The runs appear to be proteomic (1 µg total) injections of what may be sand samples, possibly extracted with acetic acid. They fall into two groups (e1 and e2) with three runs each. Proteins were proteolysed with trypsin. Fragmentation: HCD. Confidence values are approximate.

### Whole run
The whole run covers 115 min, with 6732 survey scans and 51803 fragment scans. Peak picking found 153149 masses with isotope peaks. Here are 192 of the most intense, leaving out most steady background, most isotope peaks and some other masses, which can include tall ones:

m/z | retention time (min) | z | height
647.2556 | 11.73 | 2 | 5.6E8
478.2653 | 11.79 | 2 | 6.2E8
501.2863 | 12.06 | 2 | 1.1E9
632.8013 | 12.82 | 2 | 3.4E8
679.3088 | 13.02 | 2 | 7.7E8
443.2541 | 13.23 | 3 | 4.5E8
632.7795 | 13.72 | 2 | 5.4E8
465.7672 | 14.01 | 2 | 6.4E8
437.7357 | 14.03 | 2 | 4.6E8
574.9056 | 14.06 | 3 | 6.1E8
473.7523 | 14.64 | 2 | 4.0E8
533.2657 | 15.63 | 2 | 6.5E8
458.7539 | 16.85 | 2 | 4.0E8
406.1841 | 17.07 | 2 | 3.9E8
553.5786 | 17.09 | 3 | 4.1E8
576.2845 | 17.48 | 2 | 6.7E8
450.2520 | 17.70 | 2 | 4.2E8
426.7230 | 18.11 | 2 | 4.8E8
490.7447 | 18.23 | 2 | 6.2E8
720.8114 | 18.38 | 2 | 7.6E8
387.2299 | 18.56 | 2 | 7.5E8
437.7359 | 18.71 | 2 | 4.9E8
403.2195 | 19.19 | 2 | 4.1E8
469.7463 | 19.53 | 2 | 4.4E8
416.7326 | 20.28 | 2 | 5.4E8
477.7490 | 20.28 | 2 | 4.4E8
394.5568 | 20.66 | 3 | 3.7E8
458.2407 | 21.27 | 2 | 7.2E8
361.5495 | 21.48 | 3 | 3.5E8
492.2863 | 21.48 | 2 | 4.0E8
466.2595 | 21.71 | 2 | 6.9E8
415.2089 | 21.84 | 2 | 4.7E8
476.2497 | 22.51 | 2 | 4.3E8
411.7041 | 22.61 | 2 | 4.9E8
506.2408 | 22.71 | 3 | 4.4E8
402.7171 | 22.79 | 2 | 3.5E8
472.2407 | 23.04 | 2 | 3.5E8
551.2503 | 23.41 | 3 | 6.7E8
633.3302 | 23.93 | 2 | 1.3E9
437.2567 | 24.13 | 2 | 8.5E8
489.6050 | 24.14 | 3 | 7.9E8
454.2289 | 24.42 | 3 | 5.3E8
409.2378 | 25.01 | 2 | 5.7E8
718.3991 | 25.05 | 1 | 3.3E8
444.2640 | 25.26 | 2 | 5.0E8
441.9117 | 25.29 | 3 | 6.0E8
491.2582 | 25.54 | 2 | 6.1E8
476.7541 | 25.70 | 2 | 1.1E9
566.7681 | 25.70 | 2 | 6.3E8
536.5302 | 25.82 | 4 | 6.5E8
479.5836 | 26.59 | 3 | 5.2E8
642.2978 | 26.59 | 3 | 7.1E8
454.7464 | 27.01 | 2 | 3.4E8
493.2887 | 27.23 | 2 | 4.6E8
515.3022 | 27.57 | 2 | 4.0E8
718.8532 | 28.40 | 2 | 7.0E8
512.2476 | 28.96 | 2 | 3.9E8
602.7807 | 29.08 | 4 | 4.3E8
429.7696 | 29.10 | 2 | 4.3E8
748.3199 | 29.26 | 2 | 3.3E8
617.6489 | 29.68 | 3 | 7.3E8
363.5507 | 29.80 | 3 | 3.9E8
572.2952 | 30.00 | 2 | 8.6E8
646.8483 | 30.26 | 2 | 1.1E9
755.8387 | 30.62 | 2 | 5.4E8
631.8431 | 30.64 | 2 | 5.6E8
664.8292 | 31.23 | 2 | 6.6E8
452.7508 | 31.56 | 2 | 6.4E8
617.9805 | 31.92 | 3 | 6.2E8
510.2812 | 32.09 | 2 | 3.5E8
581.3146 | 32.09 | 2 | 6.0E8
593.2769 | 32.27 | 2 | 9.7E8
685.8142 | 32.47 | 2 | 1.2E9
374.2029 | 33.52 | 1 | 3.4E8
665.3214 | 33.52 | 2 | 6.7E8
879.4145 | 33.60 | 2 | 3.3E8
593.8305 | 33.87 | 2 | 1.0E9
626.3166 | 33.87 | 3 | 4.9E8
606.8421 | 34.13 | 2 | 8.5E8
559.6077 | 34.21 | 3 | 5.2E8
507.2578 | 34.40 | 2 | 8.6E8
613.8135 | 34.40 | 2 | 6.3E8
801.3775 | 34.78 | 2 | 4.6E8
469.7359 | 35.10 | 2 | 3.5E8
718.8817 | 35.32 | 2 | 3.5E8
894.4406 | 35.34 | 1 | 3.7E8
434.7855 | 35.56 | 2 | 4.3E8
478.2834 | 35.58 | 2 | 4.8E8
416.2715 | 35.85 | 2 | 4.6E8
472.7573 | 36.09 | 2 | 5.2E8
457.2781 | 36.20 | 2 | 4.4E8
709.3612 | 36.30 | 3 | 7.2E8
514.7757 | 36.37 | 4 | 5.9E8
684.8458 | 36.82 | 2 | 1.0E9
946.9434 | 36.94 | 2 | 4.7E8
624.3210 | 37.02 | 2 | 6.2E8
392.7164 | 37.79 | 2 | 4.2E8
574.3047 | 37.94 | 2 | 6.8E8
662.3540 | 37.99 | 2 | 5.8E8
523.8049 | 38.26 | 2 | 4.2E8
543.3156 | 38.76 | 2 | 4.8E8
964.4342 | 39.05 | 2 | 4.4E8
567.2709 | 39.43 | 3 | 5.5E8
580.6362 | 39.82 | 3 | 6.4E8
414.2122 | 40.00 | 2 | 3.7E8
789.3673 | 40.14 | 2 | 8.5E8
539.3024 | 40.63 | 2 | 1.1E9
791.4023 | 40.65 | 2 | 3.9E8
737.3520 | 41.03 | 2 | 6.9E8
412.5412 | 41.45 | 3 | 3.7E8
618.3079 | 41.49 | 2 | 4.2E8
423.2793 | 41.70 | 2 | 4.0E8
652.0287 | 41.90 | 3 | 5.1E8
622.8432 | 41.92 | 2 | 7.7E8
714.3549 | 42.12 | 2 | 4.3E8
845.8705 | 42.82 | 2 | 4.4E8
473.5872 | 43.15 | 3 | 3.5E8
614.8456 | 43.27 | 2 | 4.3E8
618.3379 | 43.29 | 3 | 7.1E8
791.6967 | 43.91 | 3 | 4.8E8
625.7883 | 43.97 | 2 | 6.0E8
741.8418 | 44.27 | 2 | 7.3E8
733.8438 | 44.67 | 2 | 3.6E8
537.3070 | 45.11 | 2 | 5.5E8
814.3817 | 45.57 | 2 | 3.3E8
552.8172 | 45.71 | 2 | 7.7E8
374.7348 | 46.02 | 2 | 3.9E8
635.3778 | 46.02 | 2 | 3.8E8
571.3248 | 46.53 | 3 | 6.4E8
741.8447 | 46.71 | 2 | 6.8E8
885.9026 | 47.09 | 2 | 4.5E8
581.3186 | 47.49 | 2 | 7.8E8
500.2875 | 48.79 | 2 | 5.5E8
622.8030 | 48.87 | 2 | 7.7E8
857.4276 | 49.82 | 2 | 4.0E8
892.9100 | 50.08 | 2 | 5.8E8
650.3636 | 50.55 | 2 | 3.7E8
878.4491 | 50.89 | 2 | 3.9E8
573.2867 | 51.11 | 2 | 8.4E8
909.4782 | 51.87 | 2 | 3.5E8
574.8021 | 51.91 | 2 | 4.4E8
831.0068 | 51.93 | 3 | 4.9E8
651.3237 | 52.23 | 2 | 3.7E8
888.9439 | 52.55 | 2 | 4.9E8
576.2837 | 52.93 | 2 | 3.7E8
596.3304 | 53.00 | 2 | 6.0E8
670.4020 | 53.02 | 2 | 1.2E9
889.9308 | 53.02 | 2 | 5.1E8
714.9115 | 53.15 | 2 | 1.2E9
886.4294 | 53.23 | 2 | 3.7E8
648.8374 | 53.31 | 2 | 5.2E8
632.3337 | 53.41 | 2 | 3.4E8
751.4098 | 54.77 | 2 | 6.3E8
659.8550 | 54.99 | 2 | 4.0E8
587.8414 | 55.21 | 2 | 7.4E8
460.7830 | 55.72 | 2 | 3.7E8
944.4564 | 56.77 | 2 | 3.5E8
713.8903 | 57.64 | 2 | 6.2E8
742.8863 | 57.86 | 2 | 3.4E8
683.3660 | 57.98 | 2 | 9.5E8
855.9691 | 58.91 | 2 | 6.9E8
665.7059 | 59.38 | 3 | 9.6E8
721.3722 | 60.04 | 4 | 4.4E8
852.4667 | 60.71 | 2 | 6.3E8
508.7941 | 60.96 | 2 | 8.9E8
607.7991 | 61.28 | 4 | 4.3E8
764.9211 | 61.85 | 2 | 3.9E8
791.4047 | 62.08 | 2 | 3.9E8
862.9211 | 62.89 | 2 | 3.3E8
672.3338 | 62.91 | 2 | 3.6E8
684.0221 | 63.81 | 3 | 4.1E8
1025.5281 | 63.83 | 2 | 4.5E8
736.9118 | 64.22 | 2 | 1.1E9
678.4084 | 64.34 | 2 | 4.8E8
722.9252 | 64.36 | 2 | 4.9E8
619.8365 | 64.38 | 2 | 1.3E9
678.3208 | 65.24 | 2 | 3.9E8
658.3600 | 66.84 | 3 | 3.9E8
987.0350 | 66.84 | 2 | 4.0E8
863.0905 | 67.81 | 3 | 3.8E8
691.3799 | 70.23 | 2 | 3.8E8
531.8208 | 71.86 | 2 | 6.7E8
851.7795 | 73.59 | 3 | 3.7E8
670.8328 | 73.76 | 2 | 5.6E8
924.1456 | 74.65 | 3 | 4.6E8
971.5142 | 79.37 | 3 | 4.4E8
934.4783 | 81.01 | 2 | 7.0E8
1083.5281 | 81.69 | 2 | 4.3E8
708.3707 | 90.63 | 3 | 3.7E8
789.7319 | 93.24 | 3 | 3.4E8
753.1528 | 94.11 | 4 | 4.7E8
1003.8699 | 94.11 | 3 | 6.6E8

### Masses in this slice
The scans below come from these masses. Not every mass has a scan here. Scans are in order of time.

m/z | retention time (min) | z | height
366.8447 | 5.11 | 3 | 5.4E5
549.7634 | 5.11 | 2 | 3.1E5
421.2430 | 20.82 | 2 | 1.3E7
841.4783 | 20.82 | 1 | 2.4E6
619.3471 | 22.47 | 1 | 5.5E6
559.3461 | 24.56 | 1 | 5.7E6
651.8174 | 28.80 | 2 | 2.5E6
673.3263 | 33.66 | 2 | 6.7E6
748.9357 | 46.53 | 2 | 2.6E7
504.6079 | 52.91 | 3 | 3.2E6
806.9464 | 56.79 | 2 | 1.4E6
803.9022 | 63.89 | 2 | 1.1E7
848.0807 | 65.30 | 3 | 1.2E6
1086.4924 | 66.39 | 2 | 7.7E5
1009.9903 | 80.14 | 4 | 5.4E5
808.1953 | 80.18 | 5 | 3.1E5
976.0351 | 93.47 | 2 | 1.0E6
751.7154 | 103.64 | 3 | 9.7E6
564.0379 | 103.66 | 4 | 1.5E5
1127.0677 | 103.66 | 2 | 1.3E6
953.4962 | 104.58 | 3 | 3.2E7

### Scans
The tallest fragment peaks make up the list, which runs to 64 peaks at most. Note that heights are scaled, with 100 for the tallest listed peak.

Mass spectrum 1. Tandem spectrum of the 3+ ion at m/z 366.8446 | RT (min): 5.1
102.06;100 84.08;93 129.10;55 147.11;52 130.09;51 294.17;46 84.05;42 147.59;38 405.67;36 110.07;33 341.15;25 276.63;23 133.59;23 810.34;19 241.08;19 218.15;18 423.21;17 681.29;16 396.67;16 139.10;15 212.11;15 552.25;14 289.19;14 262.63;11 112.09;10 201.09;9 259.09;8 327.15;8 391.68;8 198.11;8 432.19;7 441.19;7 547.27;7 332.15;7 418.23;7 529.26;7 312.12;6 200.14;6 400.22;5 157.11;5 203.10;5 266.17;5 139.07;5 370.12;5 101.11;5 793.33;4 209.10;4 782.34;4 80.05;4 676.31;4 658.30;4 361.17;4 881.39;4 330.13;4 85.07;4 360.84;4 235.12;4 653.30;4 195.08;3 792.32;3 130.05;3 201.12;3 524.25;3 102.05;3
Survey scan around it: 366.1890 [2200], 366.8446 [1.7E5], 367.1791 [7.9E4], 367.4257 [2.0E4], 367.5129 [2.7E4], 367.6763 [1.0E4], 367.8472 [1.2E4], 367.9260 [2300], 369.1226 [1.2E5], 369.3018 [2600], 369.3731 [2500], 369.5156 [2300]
Hits:
- RHEEEEAAK	firm
Labelled peaks: 102.06 imm E | 84.08 imm K-17 | 129.10 y1-18 | 147.11 y1 | 130.09 y1-17 | 294.17 b2 | 84.05 imm E-18 | 147.59 b2^2+ | 405.67 b6^2+ | 110.07 imm H | 341.15 b5^2+ | 276.63 b4^2+ | 810.34 b6 | 241.08 EE-18 internal | 218.15 y2 | 423.21 b3 | 681.29 b5 | 396.67 b6-18^2+ | 212.11 b3^2+ | 552.25 b4 | 289.19 y3 | 112.09 imm R-17 | 201.09 EA internal | 259.09 EE internal | 432.19 b7-18^2+ | 441.19 b7^2+ | 547.27 y5 | 332.15 b5-18^2+ | 418.23 y4 | 529.26 y5-18 | 312.12 EEA-18 internal | 200.14 y2-18 | 400.22 y4-18 | 203.10 b3-18^2+ | 266.17 a2 | 139.07 b2-17^2+ | 101.11 imm K | 782.34 a6 | 676.31 y6 | 361.17 parent-17^3+ | 330.13 EEA internal | 360.84 parent-18^3+ | 653.30 a5 | 792.32 b6-18 | 201.12 y2-17 | 524.25 a4

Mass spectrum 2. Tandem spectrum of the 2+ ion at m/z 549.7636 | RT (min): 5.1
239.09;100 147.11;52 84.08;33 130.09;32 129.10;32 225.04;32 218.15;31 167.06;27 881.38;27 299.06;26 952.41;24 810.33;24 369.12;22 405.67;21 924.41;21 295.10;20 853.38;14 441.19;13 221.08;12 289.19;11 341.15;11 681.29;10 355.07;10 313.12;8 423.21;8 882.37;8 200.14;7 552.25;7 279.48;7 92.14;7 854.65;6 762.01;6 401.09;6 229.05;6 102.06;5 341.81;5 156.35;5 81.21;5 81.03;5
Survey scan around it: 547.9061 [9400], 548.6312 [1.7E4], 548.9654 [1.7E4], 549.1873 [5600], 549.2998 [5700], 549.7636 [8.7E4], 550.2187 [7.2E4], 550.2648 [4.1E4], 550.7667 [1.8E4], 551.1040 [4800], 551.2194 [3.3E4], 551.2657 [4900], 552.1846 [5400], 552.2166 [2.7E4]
Same neutral mass as scan 1, in a different charge state and at about the same time. Recurring here: that scan's b5, b5^2+, b6, b6^2+, b7^2+, y1, y2 and y3.
Hits:
- RHEEEEAAK	firm
Labelled peaks: 147.11 y1 | 84.08 imm K-17 | 130.09 y1-17 | 129.10 y1-18 | 218.15 y2 | 881.38 b7 | 952.41 b8 | 810.33 b6 | 405.67 b6^2+ | 924.41 y8-18 | 853.38 a7 | 441.19 b7^2+ | 289.19 y3 | 341.15 b5^2+ | 681.29 b5 | 423.21 b3 | 200.14 y2-18 | 552.25 b4 | 102.06 imm E

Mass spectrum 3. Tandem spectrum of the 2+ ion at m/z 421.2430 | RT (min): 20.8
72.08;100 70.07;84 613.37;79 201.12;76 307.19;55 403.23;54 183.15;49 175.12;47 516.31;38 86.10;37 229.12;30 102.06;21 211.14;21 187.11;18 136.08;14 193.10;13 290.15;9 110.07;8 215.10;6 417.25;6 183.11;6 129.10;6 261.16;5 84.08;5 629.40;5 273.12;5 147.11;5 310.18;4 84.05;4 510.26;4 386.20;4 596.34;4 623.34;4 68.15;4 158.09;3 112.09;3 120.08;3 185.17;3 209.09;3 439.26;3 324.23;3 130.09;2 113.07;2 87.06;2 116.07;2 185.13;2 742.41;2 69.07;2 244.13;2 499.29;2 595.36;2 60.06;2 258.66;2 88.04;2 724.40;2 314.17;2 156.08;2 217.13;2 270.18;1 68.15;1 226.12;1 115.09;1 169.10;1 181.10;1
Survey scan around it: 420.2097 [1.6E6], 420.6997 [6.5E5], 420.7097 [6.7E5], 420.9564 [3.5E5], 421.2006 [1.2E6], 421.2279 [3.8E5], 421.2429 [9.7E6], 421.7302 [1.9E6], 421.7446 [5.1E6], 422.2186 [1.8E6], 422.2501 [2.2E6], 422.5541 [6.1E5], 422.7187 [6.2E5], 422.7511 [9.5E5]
Hits:
- VEPIIDR	firm
Labelled peaks: 72.08 imm V | 70.07 imm P | 613.37 y5 | 201.12 a2 | 307.19 y5^2+ | 403.23 y3 | 183.15 PI-28 internal | 175.12 y1 | 516.31 y4 | 86.10 imm L/I | 229.12 b2 | 102.06 imm E | 211.14 PI internal | 290.15 y2 | 273.12 y2-17 | 84.05 imm E-18 | 386.20 y3-17 | 596.34 y5-17 | 158.09 y1-17 | 112.09 imm R-17 | 439.26 b4 | 324.23 PII internal | 742.41 y6 | 499.29 y4-17 | 595.36 y5-18 | 258.66 y4^2+ | 88.04 imm D | 724.40 y6-18

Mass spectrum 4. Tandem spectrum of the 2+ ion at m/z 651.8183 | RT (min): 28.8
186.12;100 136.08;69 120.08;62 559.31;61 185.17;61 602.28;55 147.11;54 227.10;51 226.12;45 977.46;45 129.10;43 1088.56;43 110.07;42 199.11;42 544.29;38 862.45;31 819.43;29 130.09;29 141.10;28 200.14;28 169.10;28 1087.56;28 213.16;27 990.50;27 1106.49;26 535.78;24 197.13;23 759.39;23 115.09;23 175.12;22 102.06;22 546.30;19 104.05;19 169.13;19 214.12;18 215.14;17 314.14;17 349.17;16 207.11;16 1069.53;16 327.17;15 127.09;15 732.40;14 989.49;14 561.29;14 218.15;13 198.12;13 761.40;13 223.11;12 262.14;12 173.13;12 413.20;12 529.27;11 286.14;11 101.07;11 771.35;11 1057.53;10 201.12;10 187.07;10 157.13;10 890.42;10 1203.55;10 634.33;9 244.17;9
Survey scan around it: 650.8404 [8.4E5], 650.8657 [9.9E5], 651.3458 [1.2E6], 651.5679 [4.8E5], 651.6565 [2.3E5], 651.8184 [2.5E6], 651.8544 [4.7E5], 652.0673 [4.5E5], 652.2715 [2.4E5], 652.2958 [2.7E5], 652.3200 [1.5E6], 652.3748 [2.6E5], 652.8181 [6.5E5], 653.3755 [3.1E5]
Hits:
- VPESMAEPLSDK	firm
Labelled peaks: 559.31 y5 | 602.28 y11^2+ | 147.11 y1 | 977.46 y9 | 129.10 y1-18 | 130.09 y1-17 | 1106.49 y10 | 197.13 b2 | 759.39 y7 | 102.06 imm E | 104.05 imm M | 169.13 a2 | 314.14 PES internal | 349.17 y3 | 262.14 y2 | 413.20 b4 | 890.42 y8 | 1203.55 y11

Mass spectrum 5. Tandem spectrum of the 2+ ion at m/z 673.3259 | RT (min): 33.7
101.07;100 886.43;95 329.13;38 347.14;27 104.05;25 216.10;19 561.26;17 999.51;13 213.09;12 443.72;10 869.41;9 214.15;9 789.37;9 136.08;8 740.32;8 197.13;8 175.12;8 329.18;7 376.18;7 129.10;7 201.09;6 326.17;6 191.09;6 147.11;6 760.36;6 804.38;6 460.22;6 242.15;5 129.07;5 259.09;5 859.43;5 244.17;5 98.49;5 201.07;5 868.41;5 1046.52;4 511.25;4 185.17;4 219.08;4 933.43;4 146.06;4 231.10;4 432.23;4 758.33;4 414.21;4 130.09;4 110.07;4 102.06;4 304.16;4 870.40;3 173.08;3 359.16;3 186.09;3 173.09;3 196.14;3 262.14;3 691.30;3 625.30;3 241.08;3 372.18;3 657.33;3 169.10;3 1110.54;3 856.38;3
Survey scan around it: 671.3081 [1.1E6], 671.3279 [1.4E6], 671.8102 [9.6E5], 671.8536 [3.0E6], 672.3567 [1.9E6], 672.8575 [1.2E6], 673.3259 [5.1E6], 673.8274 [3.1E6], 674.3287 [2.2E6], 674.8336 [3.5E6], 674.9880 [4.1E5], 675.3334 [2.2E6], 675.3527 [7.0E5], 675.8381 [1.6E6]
Hits:
- MSQLPDLGQNDK	firm
Labelled peaks: 101.07 imm Q | 886.43 y8 | 329.13 b3-18 | 347.14 b3 | 104.05 imm M | 216.10 SQ internal | 561.26 y5 | 999.51 y9 | 213.09 PD internal | 443.72 y8^2+ | 869.41 y8-17 | 214.15 QL-28 internal | 789.37 y7 | 329.18 SQL internal | 376.18 y3 | 129.10 y1-18 | 326.17 LPD internal | 191.09 a2 | 147.11 y1 | 460.22 b4 | 242.15 QL internal | 201.07 b2-18 | 868.41 y8-18 | 511.25 PDLGQ internal | 219.08 b2 | 432.23 a4 | 130.09 y1-17 | 359.16 y3-17 | 186.09 GQ internal | 262.14 y2 | 625.30 PDLGQN internal | 657.33 y6-17 | 1110.54 y10-17

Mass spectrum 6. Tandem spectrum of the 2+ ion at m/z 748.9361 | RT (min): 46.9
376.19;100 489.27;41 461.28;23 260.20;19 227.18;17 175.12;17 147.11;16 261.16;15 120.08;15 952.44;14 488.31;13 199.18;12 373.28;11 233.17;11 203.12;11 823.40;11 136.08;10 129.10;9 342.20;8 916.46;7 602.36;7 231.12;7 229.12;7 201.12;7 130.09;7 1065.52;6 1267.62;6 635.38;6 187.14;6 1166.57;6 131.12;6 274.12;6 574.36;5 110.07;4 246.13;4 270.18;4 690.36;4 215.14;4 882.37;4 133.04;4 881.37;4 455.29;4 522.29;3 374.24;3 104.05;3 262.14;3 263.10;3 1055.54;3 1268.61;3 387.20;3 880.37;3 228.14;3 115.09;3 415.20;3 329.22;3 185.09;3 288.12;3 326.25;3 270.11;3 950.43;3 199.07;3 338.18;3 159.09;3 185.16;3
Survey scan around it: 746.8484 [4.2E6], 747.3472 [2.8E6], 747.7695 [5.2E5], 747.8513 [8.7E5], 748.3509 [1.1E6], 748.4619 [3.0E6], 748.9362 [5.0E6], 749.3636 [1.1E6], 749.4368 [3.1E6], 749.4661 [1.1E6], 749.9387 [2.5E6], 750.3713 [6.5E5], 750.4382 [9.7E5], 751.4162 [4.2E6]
Hits:
- LLVVRPEMPSSLR	fair
Labelled peaks: 227.18 b2 | 175.12 y1 | 199.18 a2 | 916.46 y8 | 690.36 y6 | 104.05 imm M | 1055.54 y9-17 | 326.25 b3

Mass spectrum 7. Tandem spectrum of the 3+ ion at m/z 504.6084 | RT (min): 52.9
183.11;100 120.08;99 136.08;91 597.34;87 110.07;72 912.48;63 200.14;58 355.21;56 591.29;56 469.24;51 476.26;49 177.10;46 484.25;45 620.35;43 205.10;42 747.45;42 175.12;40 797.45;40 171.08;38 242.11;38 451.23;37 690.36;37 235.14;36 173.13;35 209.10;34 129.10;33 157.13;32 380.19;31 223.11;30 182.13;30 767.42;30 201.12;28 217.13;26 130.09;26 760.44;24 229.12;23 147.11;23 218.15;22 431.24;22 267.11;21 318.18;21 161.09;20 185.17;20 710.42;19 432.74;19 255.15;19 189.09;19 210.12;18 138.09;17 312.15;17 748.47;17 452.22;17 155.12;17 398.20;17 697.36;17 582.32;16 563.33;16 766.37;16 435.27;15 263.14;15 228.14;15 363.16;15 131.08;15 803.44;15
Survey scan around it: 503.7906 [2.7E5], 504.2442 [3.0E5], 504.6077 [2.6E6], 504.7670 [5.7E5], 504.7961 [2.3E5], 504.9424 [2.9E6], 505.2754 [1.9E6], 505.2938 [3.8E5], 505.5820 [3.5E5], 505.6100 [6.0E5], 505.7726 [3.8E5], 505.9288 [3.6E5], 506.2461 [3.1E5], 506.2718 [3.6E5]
Hits:
- QVTSALDSLLEHAK	firm
Labelled peaks: 597.34 y5 | 110.07 imm H | 912.48 y8 | 200.14 a2 | 355.21 y3 | 469.24 b5-18 | 484.25 y4 | 797.45 y7 | 451.23 LEHA internal | 129.10 y1-18 | 380.19 LEH internal | 201.12 y2-17 | 130.09 y1-17 | 147.11 y1 | 218.15 y2 | 710.42 y6 | 210.12 b2-18 | 312.15 b3-17 | 398.20 b4-18 | 697.36 b7-18 | 582.32 b6-18 | 228.14 b2

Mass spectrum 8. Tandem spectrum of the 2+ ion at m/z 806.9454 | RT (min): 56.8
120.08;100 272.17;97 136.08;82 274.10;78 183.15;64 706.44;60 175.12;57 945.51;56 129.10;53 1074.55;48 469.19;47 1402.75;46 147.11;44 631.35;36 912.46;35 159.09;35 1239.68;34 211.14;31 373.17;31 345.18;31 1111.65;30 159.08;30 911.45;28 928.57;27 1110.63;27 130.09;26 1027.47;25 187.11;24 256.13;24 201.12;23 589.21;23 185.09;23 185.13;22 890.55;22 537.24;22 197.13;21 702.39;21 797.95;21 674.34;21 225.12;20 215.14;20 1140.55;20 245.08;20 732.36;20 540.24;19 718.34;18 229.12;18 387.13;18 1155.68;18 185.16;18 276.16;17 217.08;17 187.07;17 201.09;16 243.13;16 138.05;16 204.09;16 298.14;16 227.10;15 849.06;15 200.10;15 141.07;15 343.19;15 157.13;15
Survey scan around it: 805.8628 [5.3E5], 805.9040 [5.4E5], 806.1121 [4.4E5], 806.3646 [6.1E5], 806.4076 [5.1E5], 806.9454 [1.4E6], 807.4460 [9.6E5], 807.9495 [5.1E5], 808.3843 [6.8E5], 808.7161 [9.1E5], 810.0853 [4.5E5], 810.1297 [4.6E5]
Hits: none found

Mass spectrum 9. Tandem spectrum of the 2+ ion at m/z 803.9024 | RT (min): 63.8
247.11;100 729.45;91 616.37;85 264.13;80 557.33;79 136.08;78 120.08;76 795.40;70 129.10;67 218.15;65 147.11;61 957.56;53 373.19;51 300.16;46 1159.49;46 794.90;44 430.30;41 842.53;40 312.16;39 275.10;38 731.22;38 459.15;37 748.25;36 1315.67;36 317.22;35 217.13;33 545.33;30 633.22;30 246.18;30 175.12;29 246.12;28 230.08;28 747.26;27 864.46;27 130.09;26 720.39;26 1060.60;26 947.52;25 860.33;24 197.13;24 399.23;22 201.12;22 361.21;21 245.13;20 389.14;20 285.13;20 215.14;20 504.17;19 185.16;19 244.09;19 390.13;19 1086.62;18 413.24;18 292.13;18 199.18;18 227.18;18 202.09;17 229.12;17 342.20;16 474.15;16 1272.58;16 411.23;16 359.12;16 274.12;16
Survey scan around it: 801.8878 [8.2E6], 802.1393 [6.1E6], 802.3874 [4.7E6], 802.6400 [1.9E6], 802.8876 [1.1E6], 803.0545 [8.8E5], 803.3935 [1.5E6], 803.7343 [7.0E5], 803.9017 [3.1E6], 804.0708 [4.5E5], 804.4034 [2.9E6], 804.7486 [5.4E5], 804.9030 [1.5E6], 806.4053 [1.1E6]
Hits:
- QYDNEDIIADLVAK	firm
Labelled peaks: 729.45 y7 | 616.37 y6 | 264.13 a2 | 136.08 imm Y | 795.40 parent-18^2+ isotope | 129.10 y1-18 | 218.15 y2 | 147.11 y1 | 957.56 y9 | 300.16 IAD internal | 1159.49 b10-18 | 794.90 parent-18^2+ | 430.30 y4 | 842.53 y8 | 275.10 b2-17 | 748.25 b6-17 | 1315.67 y12 | 317.22 y3 | 545.33 y5 | 633.22 b5-17 | 230.08 DN internal | 747.26 b6-18 | 130.09 y1-17 | 399.23 ADLV internal | 201.12 y2-17 | 389.14 b3-18 | 504.17 b4-17 | 244.09 NE internal | 390.13 b3-17 | 413.24 DIIA internal | 292.13 b2 | 199.18 II-28 internal | 227.18 II internal | 229.12 DI internal | 342.20 DII internal | 474.15 DNED internal | 1272.58 b11-18 | 359.12 DNE internal | 274.12 b2-18

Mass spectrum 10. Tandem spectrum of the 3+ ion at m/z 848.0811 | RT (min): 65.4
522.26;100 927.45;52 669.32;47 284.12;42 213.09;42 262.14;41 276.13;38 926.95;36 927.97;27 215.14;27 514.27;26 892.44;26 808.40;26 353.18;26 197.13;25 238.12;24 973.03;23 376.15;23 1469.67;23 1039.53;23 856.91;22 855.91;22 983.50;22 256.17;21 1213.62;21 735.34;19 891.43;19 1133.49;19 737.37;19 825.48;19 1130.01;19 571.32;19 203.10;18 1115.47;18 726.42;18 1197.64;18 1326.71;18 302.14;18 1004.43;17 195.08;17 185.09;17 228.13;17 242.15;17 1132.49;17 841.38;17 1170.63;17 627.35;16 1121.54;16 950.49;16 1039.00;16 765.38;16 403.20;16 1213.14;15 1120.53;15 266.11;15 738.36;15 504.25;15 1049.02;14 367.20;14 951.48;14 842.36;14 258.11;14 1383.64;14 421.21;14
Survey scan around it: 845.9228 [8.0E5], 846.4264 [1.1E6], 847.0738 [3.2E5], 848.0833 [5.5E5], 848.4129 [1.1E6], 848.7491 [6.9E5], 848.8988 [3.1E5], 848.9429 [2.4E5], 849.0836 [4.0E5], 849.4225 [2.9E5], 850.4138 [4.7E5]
Hits:
- ETAFQLAALQSHIQYGDFPYDK	firm
Labelled peaks: 522.26 y4 | 927.45 y16^2+ isotope | 669.32 y5 | 284.12 b3-18 | 213.09 b2-18 | 262.14 y2 | 926.95 y16^2+ | 376.15 PYD internal | 1469.67 y12 | 855.91 y14^2+ | 983.50 y17^2+ | 256.17 LAA internal | 735.34 y12^2+ | 891.43 y15^2+ | 1133.49 y9 isotope | 203.10 a2 | 1115.47 y9-17 | 302.14 b3 | 1004.43 y8 | 1132.49 y9 | 1039.00 y18-17^2+ | 504.25 y4-18

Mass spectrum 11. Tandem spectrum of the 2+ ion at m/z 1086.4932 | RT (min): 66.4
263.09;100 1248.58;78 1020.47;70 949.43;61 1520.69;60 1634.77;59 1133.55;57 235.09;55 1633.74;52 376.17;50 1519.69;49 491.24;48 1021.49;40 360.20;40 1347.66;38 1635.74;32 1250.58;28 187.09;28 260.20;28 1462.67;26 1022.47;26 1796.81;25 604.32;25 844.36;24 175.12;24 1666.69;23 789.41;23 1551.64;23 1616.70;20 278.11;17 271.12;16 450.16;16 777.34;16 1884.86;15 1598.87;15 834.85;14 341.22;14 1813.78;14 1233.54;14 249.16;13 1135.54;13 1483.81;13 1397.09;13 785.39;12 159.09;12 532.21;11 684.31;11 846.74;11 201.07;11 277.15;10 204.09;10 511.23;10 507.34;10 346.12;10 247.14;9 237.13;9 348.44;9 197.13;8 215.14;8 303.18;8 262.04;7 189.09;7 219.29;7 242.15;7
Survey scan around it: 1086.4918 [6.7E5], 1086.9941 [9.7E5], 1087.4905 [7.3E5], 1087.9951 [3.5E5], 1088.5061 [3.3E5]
Hits:
- MMLYNGDVDLAC[+57.0215]NALMGQR	firm
Labelled peaks: 263.09 b2 | 1248.58 y11 | 1020.47 y9 | 949.43 y8 | 1520.69 y14 isotope | 1133.55 y10 | 235.09 a2 | 1633.74 y15 | 376.17 b3 | 1519.69 y14 | 491.24 y4 | 360.20 y3 | 1347.66 y12 | 1462.67 y13 | 1796.81 y16 | 604.32 y5 | 175.12 y1 | 789.41 y7 | 1551.64 b14-17 | 1616.70 y15-17 | 278.11 YN internal | 450.16 YNGD internal | 249.16 LY-28 internal | 277.15 LY internal | 346.12 AC[+57.0215]N internal | 303.18 y2

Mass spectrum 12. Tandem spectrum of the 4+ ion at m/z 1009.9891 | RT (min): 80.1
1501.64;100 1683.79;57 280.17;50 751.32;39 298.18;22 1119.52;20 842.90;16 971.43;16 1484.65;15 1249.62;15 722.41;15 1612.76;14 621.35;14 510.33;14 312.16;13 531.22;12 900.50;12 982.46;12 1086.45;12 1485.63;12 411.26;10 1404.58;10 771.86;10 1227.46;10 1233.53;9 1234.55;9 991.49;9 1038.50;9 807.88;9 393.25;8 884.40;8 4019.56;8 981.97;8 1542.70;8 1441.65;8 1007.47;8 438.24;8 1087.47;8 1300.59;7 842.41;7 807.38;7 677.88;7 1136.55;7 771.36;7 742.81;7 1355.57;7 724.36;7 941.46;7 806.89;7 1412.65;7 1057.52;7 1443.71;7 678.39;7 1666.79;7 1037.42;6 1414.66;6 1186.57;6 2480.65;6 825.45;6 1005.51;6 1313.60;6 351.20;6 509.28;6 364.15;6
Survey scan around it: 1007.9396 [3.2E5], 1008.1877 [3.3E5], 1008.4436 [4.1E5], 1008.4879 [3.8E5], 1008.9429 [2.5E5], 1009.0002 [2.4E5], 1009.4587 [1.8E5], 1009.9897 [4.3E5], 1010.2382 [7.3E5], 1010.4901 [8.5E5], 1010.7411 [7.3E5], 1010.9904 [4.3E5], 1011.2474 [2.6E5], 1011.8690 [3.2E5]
Hits:
- LEGAFIGHYFNYEAAPVTIVETLPGNFDSC[+57.0215]TNAYQK	good
Labelled peaks: 1501.64 y13 | 1683.79 b15 | 280.17 PVT-18 internal | 751.32 y13^2+ | 298.18 PVT internal | 971.43 y8 | 1249.62 b11 | 1612.76 b14 | 510.33 PVTIV internal | 312.16 y5^2+ | 531.22 PGNFD internal | 982.46 b18-17^2+ | 1086.45 y9 | 411.26 PVTI internal | 1404.58 y12 | 771.86 b13^2+ isotope | 1233.53 y10 | 1038.50 b19-18^2+ | 807.88 y14^2+ | 884.40 y7 | 981.97 b18-18^2+ | 438.24 y3 | 842.41 b15^2+ | 771.36 b13^2+ | 742.81 y13-17^2+ | 724.36 y6 | 806.89 b14^2+ | 1412.65 b12 | 1666.79 y29-17^2+ | 509.28 y4 | 364.15 YEA internal

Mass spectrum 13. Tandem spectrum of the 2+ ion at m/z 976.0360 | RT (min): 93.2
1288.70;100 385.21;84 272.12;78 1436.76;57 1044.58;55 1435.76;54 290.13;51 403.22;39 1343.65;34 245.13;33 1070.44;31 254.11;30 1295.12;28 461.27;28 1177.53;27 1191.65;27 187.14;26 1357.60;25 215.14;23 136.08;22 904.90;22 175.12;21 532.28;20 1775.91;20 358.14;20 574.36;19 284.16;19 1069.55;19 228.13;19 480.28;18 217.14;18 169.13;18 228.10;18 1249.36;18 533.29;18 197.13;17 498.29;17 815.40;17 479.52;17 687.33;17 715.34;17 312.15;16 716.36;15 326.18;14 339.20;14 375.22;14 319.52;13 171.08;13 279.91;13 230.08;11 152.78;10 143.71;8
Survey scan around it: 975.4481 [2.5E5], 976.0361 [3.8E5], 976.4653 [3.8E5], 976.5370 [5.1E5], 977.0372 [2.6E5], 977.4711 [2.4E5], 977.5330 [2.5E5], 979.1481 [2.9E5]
Hits:
- TSTIIFPFPMEILGGISK	good
Labelled peaks: 1288.70 y12 | 385.21 b4-18 | 272.12 b3-18 | 1436.76 y13 isotope | 1044.58 y10 | 1435.76 y13 | 290.13 b3 | 403.22 b4 | 245.13 FP internal | 461.27 y5 | 1191.65 y11 | 187.14 TI-28 internal | 215.14 TI internal | 358.14 PME internal | 574.36 y6 | 228.13 LGG internal | 217.14 FP-28 internal | 197.13 TI-18 internal | 498.29 b5-18 | 375.22 a4 | 171.08 b2-18

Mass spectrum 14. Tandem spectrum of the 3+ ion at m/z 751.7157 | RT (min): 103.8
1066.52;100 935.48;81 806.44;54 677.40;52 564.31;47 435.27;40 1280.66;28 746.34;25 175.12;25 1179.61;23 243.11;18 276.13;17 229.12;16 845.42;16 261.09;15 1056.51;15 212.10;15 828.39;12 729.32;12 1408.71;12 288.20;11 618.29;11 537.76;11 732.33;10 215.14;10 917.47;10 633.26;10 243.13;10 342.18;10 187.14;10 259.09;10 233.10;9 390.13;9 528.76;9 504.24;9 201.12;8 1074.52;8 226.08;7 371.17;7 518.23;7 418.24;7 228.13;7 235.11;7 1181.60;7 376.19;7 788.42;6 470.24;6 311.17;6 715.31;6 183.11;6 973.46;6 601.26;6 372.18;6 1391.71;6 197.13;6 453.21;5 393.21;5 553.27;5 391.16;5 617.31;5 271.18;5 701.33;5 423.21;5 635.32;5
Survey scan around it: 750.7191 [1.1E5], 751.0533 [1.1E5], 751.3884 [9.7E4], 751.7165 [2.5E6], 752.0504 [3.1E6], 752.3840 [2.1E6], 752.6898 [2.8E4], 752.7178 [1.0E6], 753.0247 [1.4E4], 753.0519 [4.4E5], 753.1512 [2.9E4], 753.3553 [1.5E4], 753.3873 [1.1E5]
Hits:
- IDFQNQVQTLMEELEFLR	firm
Labelled peaks: 1066.52 y8 | 935.48 y7 | 806.44 y6 | 677.40 y5 | 564.31 y4 | 435.27 y3 | 1280.66 y10 | 746.34 b6 | 175.12 y1 | 1179.61 y9 | 243.11 QN internal | 276.13 FQ internal | 229.12 b2 | 845.42 b7 | 261.09 ME internal | 1056.51 b9-18 | 828.39 b7-17 | 729.32 b6-17 | 1408.71 y11 | 288.20 y2 | 618.29 b5 | 215.14 TL internal | 917.47 y7-18 | 243.13 EL internal | 342.18 NQV internal | 187.14 TL-28 internal | 259.09 EE internal | 233.10 ME-28 internal | 390.13 MEE internal | 504.24 b4 | 201.12 a2 | 1074.52 b9 | 371.17 QNQ internal | 518.23 FQNQ internal | 418.24 y3-17 | 228.13 QV internal | 376.19 b3 | 788.42 y6-18 | 470.24 QNQV internal | 601.26 b5-17 | 372.18 EEL internal | 197.13 TL-18 internal | 391.16 DFQ internal | 271.18 y2-17

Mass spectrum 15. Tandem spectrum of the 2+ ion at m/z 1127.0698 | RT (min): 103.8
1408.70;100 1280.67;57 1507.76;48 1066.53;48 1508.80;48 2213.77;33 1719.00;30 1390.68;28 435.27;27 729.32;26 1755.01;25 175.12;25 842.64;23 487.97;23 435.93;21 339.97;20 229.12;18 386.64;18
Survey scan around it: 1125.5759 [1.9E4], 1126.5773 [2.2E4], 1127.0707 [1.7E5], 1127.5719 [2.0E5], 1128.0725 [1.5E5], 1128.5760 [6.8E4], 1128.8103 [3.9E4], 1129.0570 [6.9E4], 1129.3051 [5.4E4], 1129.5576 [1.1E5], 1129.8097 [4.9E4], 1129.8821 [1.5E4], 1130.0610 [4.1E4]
The same neutral mass as scan 14, in a different charge state and at about the same time. Recurring here: scan 14's b2, y1, y3, y8, y10 and y11.
Hits:
- IDFQNQVQTLMEELEFLR	good
Labelled peaks: 1408.70 y11 | 1280.67 y10 | 1507.76 y12 | 1066.53 y8 | 1390.68 y11-18 | 435.27 y3 | 729.32 b6-17 | 175.12 y1 | 229.12 b2

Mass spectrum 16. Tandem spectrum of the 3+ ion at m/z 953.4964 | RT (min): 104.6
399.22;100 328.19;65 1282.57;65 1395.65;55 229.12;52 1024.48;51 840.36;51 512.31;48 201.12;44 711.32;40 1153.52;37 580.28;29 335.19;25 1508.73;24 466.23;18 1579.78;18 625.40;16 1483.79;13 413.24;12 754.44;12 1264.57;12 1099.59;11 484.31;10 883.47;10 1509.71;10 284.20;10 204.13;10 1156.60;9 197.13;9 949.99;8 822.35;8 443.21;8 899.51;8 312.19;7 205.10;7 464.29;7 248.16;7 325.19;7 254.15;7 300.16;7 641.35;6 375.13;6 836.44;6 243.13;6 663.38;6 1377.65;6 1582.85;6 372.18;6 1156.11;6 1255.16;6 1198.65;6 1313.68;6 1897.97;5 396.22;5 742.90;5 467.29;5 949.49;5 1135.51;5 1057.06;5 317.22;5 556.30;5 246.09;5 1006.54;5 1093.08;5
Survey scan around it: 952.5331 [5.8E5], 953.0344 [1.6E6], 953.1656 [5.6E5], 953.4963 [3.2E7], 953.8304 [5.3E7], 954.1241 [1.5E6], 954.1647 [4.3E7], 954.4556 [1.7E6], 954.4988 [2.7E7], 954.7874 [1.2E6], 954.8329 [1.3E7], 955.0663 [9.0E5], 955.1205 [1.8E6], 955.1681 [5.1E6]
Hits:
- FGFPVGAATLADEVGLDVAEHVAQFLGK	good
Labelled peaks: 1483.79 y14 | 1099.59 y10 | 204.13 y2 | 1156.60 y23^2+ isotope | 949.99 y18^2+ isotope | 899.51 y8 | 205.10 b2 | 464.29 y4 | 836.44 y25^3+ | 663.38 y6 | 1582.85 y15 | 1156.11 y23^2+ | 1198.65 y11 | 1313.68 y12 | 1897.97 y18 | 949.49 y18^2+ | 317.22 y3

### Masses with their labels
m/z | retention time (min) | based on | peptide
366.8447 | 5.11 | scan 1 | RHEEEEAAK
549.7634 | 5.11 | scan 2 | RHEEEEAAK
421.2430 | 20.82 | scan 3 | VEPIIDR
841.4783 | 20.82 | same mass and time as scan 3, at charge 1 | VEPIIDR
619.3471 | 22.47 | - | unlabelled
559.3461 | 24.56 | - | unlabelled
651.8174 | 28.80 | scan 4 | VPESMAEPLSDK
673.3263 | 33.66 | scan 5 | MSQLPDLGQNDK
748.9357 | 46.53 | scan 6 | LLVVRPEMPSSLR (uncertain)
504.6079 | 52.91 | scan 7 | QVTSALDSLLEHAK
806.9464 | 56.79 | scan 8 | unlabelled
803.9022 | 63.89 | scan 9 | QYDNEDIIADLVAK
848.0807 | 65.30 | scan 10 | ETAFQLAALQSHIQYGDFPYDK
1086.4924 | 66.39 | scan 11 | MMLYNGDVDLAC[+57.0215]NALMGQR
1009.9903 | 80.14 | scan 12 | LEGAFIGHYFNYEAAPVTIVETLPGNFDSC[+57.0215]TNAYQK
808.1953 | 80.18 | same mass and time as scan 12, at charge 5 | LEGAFIGHYFNYEAAPVTIVETLPGNFDSC[+57.0215]TNAYQK
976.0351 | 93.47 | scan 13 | TSTIIFPFPMEILGGISK
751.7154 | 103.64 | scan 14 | IDFQNQVQTLMEELEFLR
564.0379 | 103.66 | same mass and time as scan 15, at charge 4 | IDFQNQVQTLMEELEFLR
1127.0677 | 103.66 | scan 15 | IDFQNQVQTLMEELEFLR
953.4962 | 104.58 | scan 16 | FGFPVGAATLADEVGLDVAEHVAQFLGK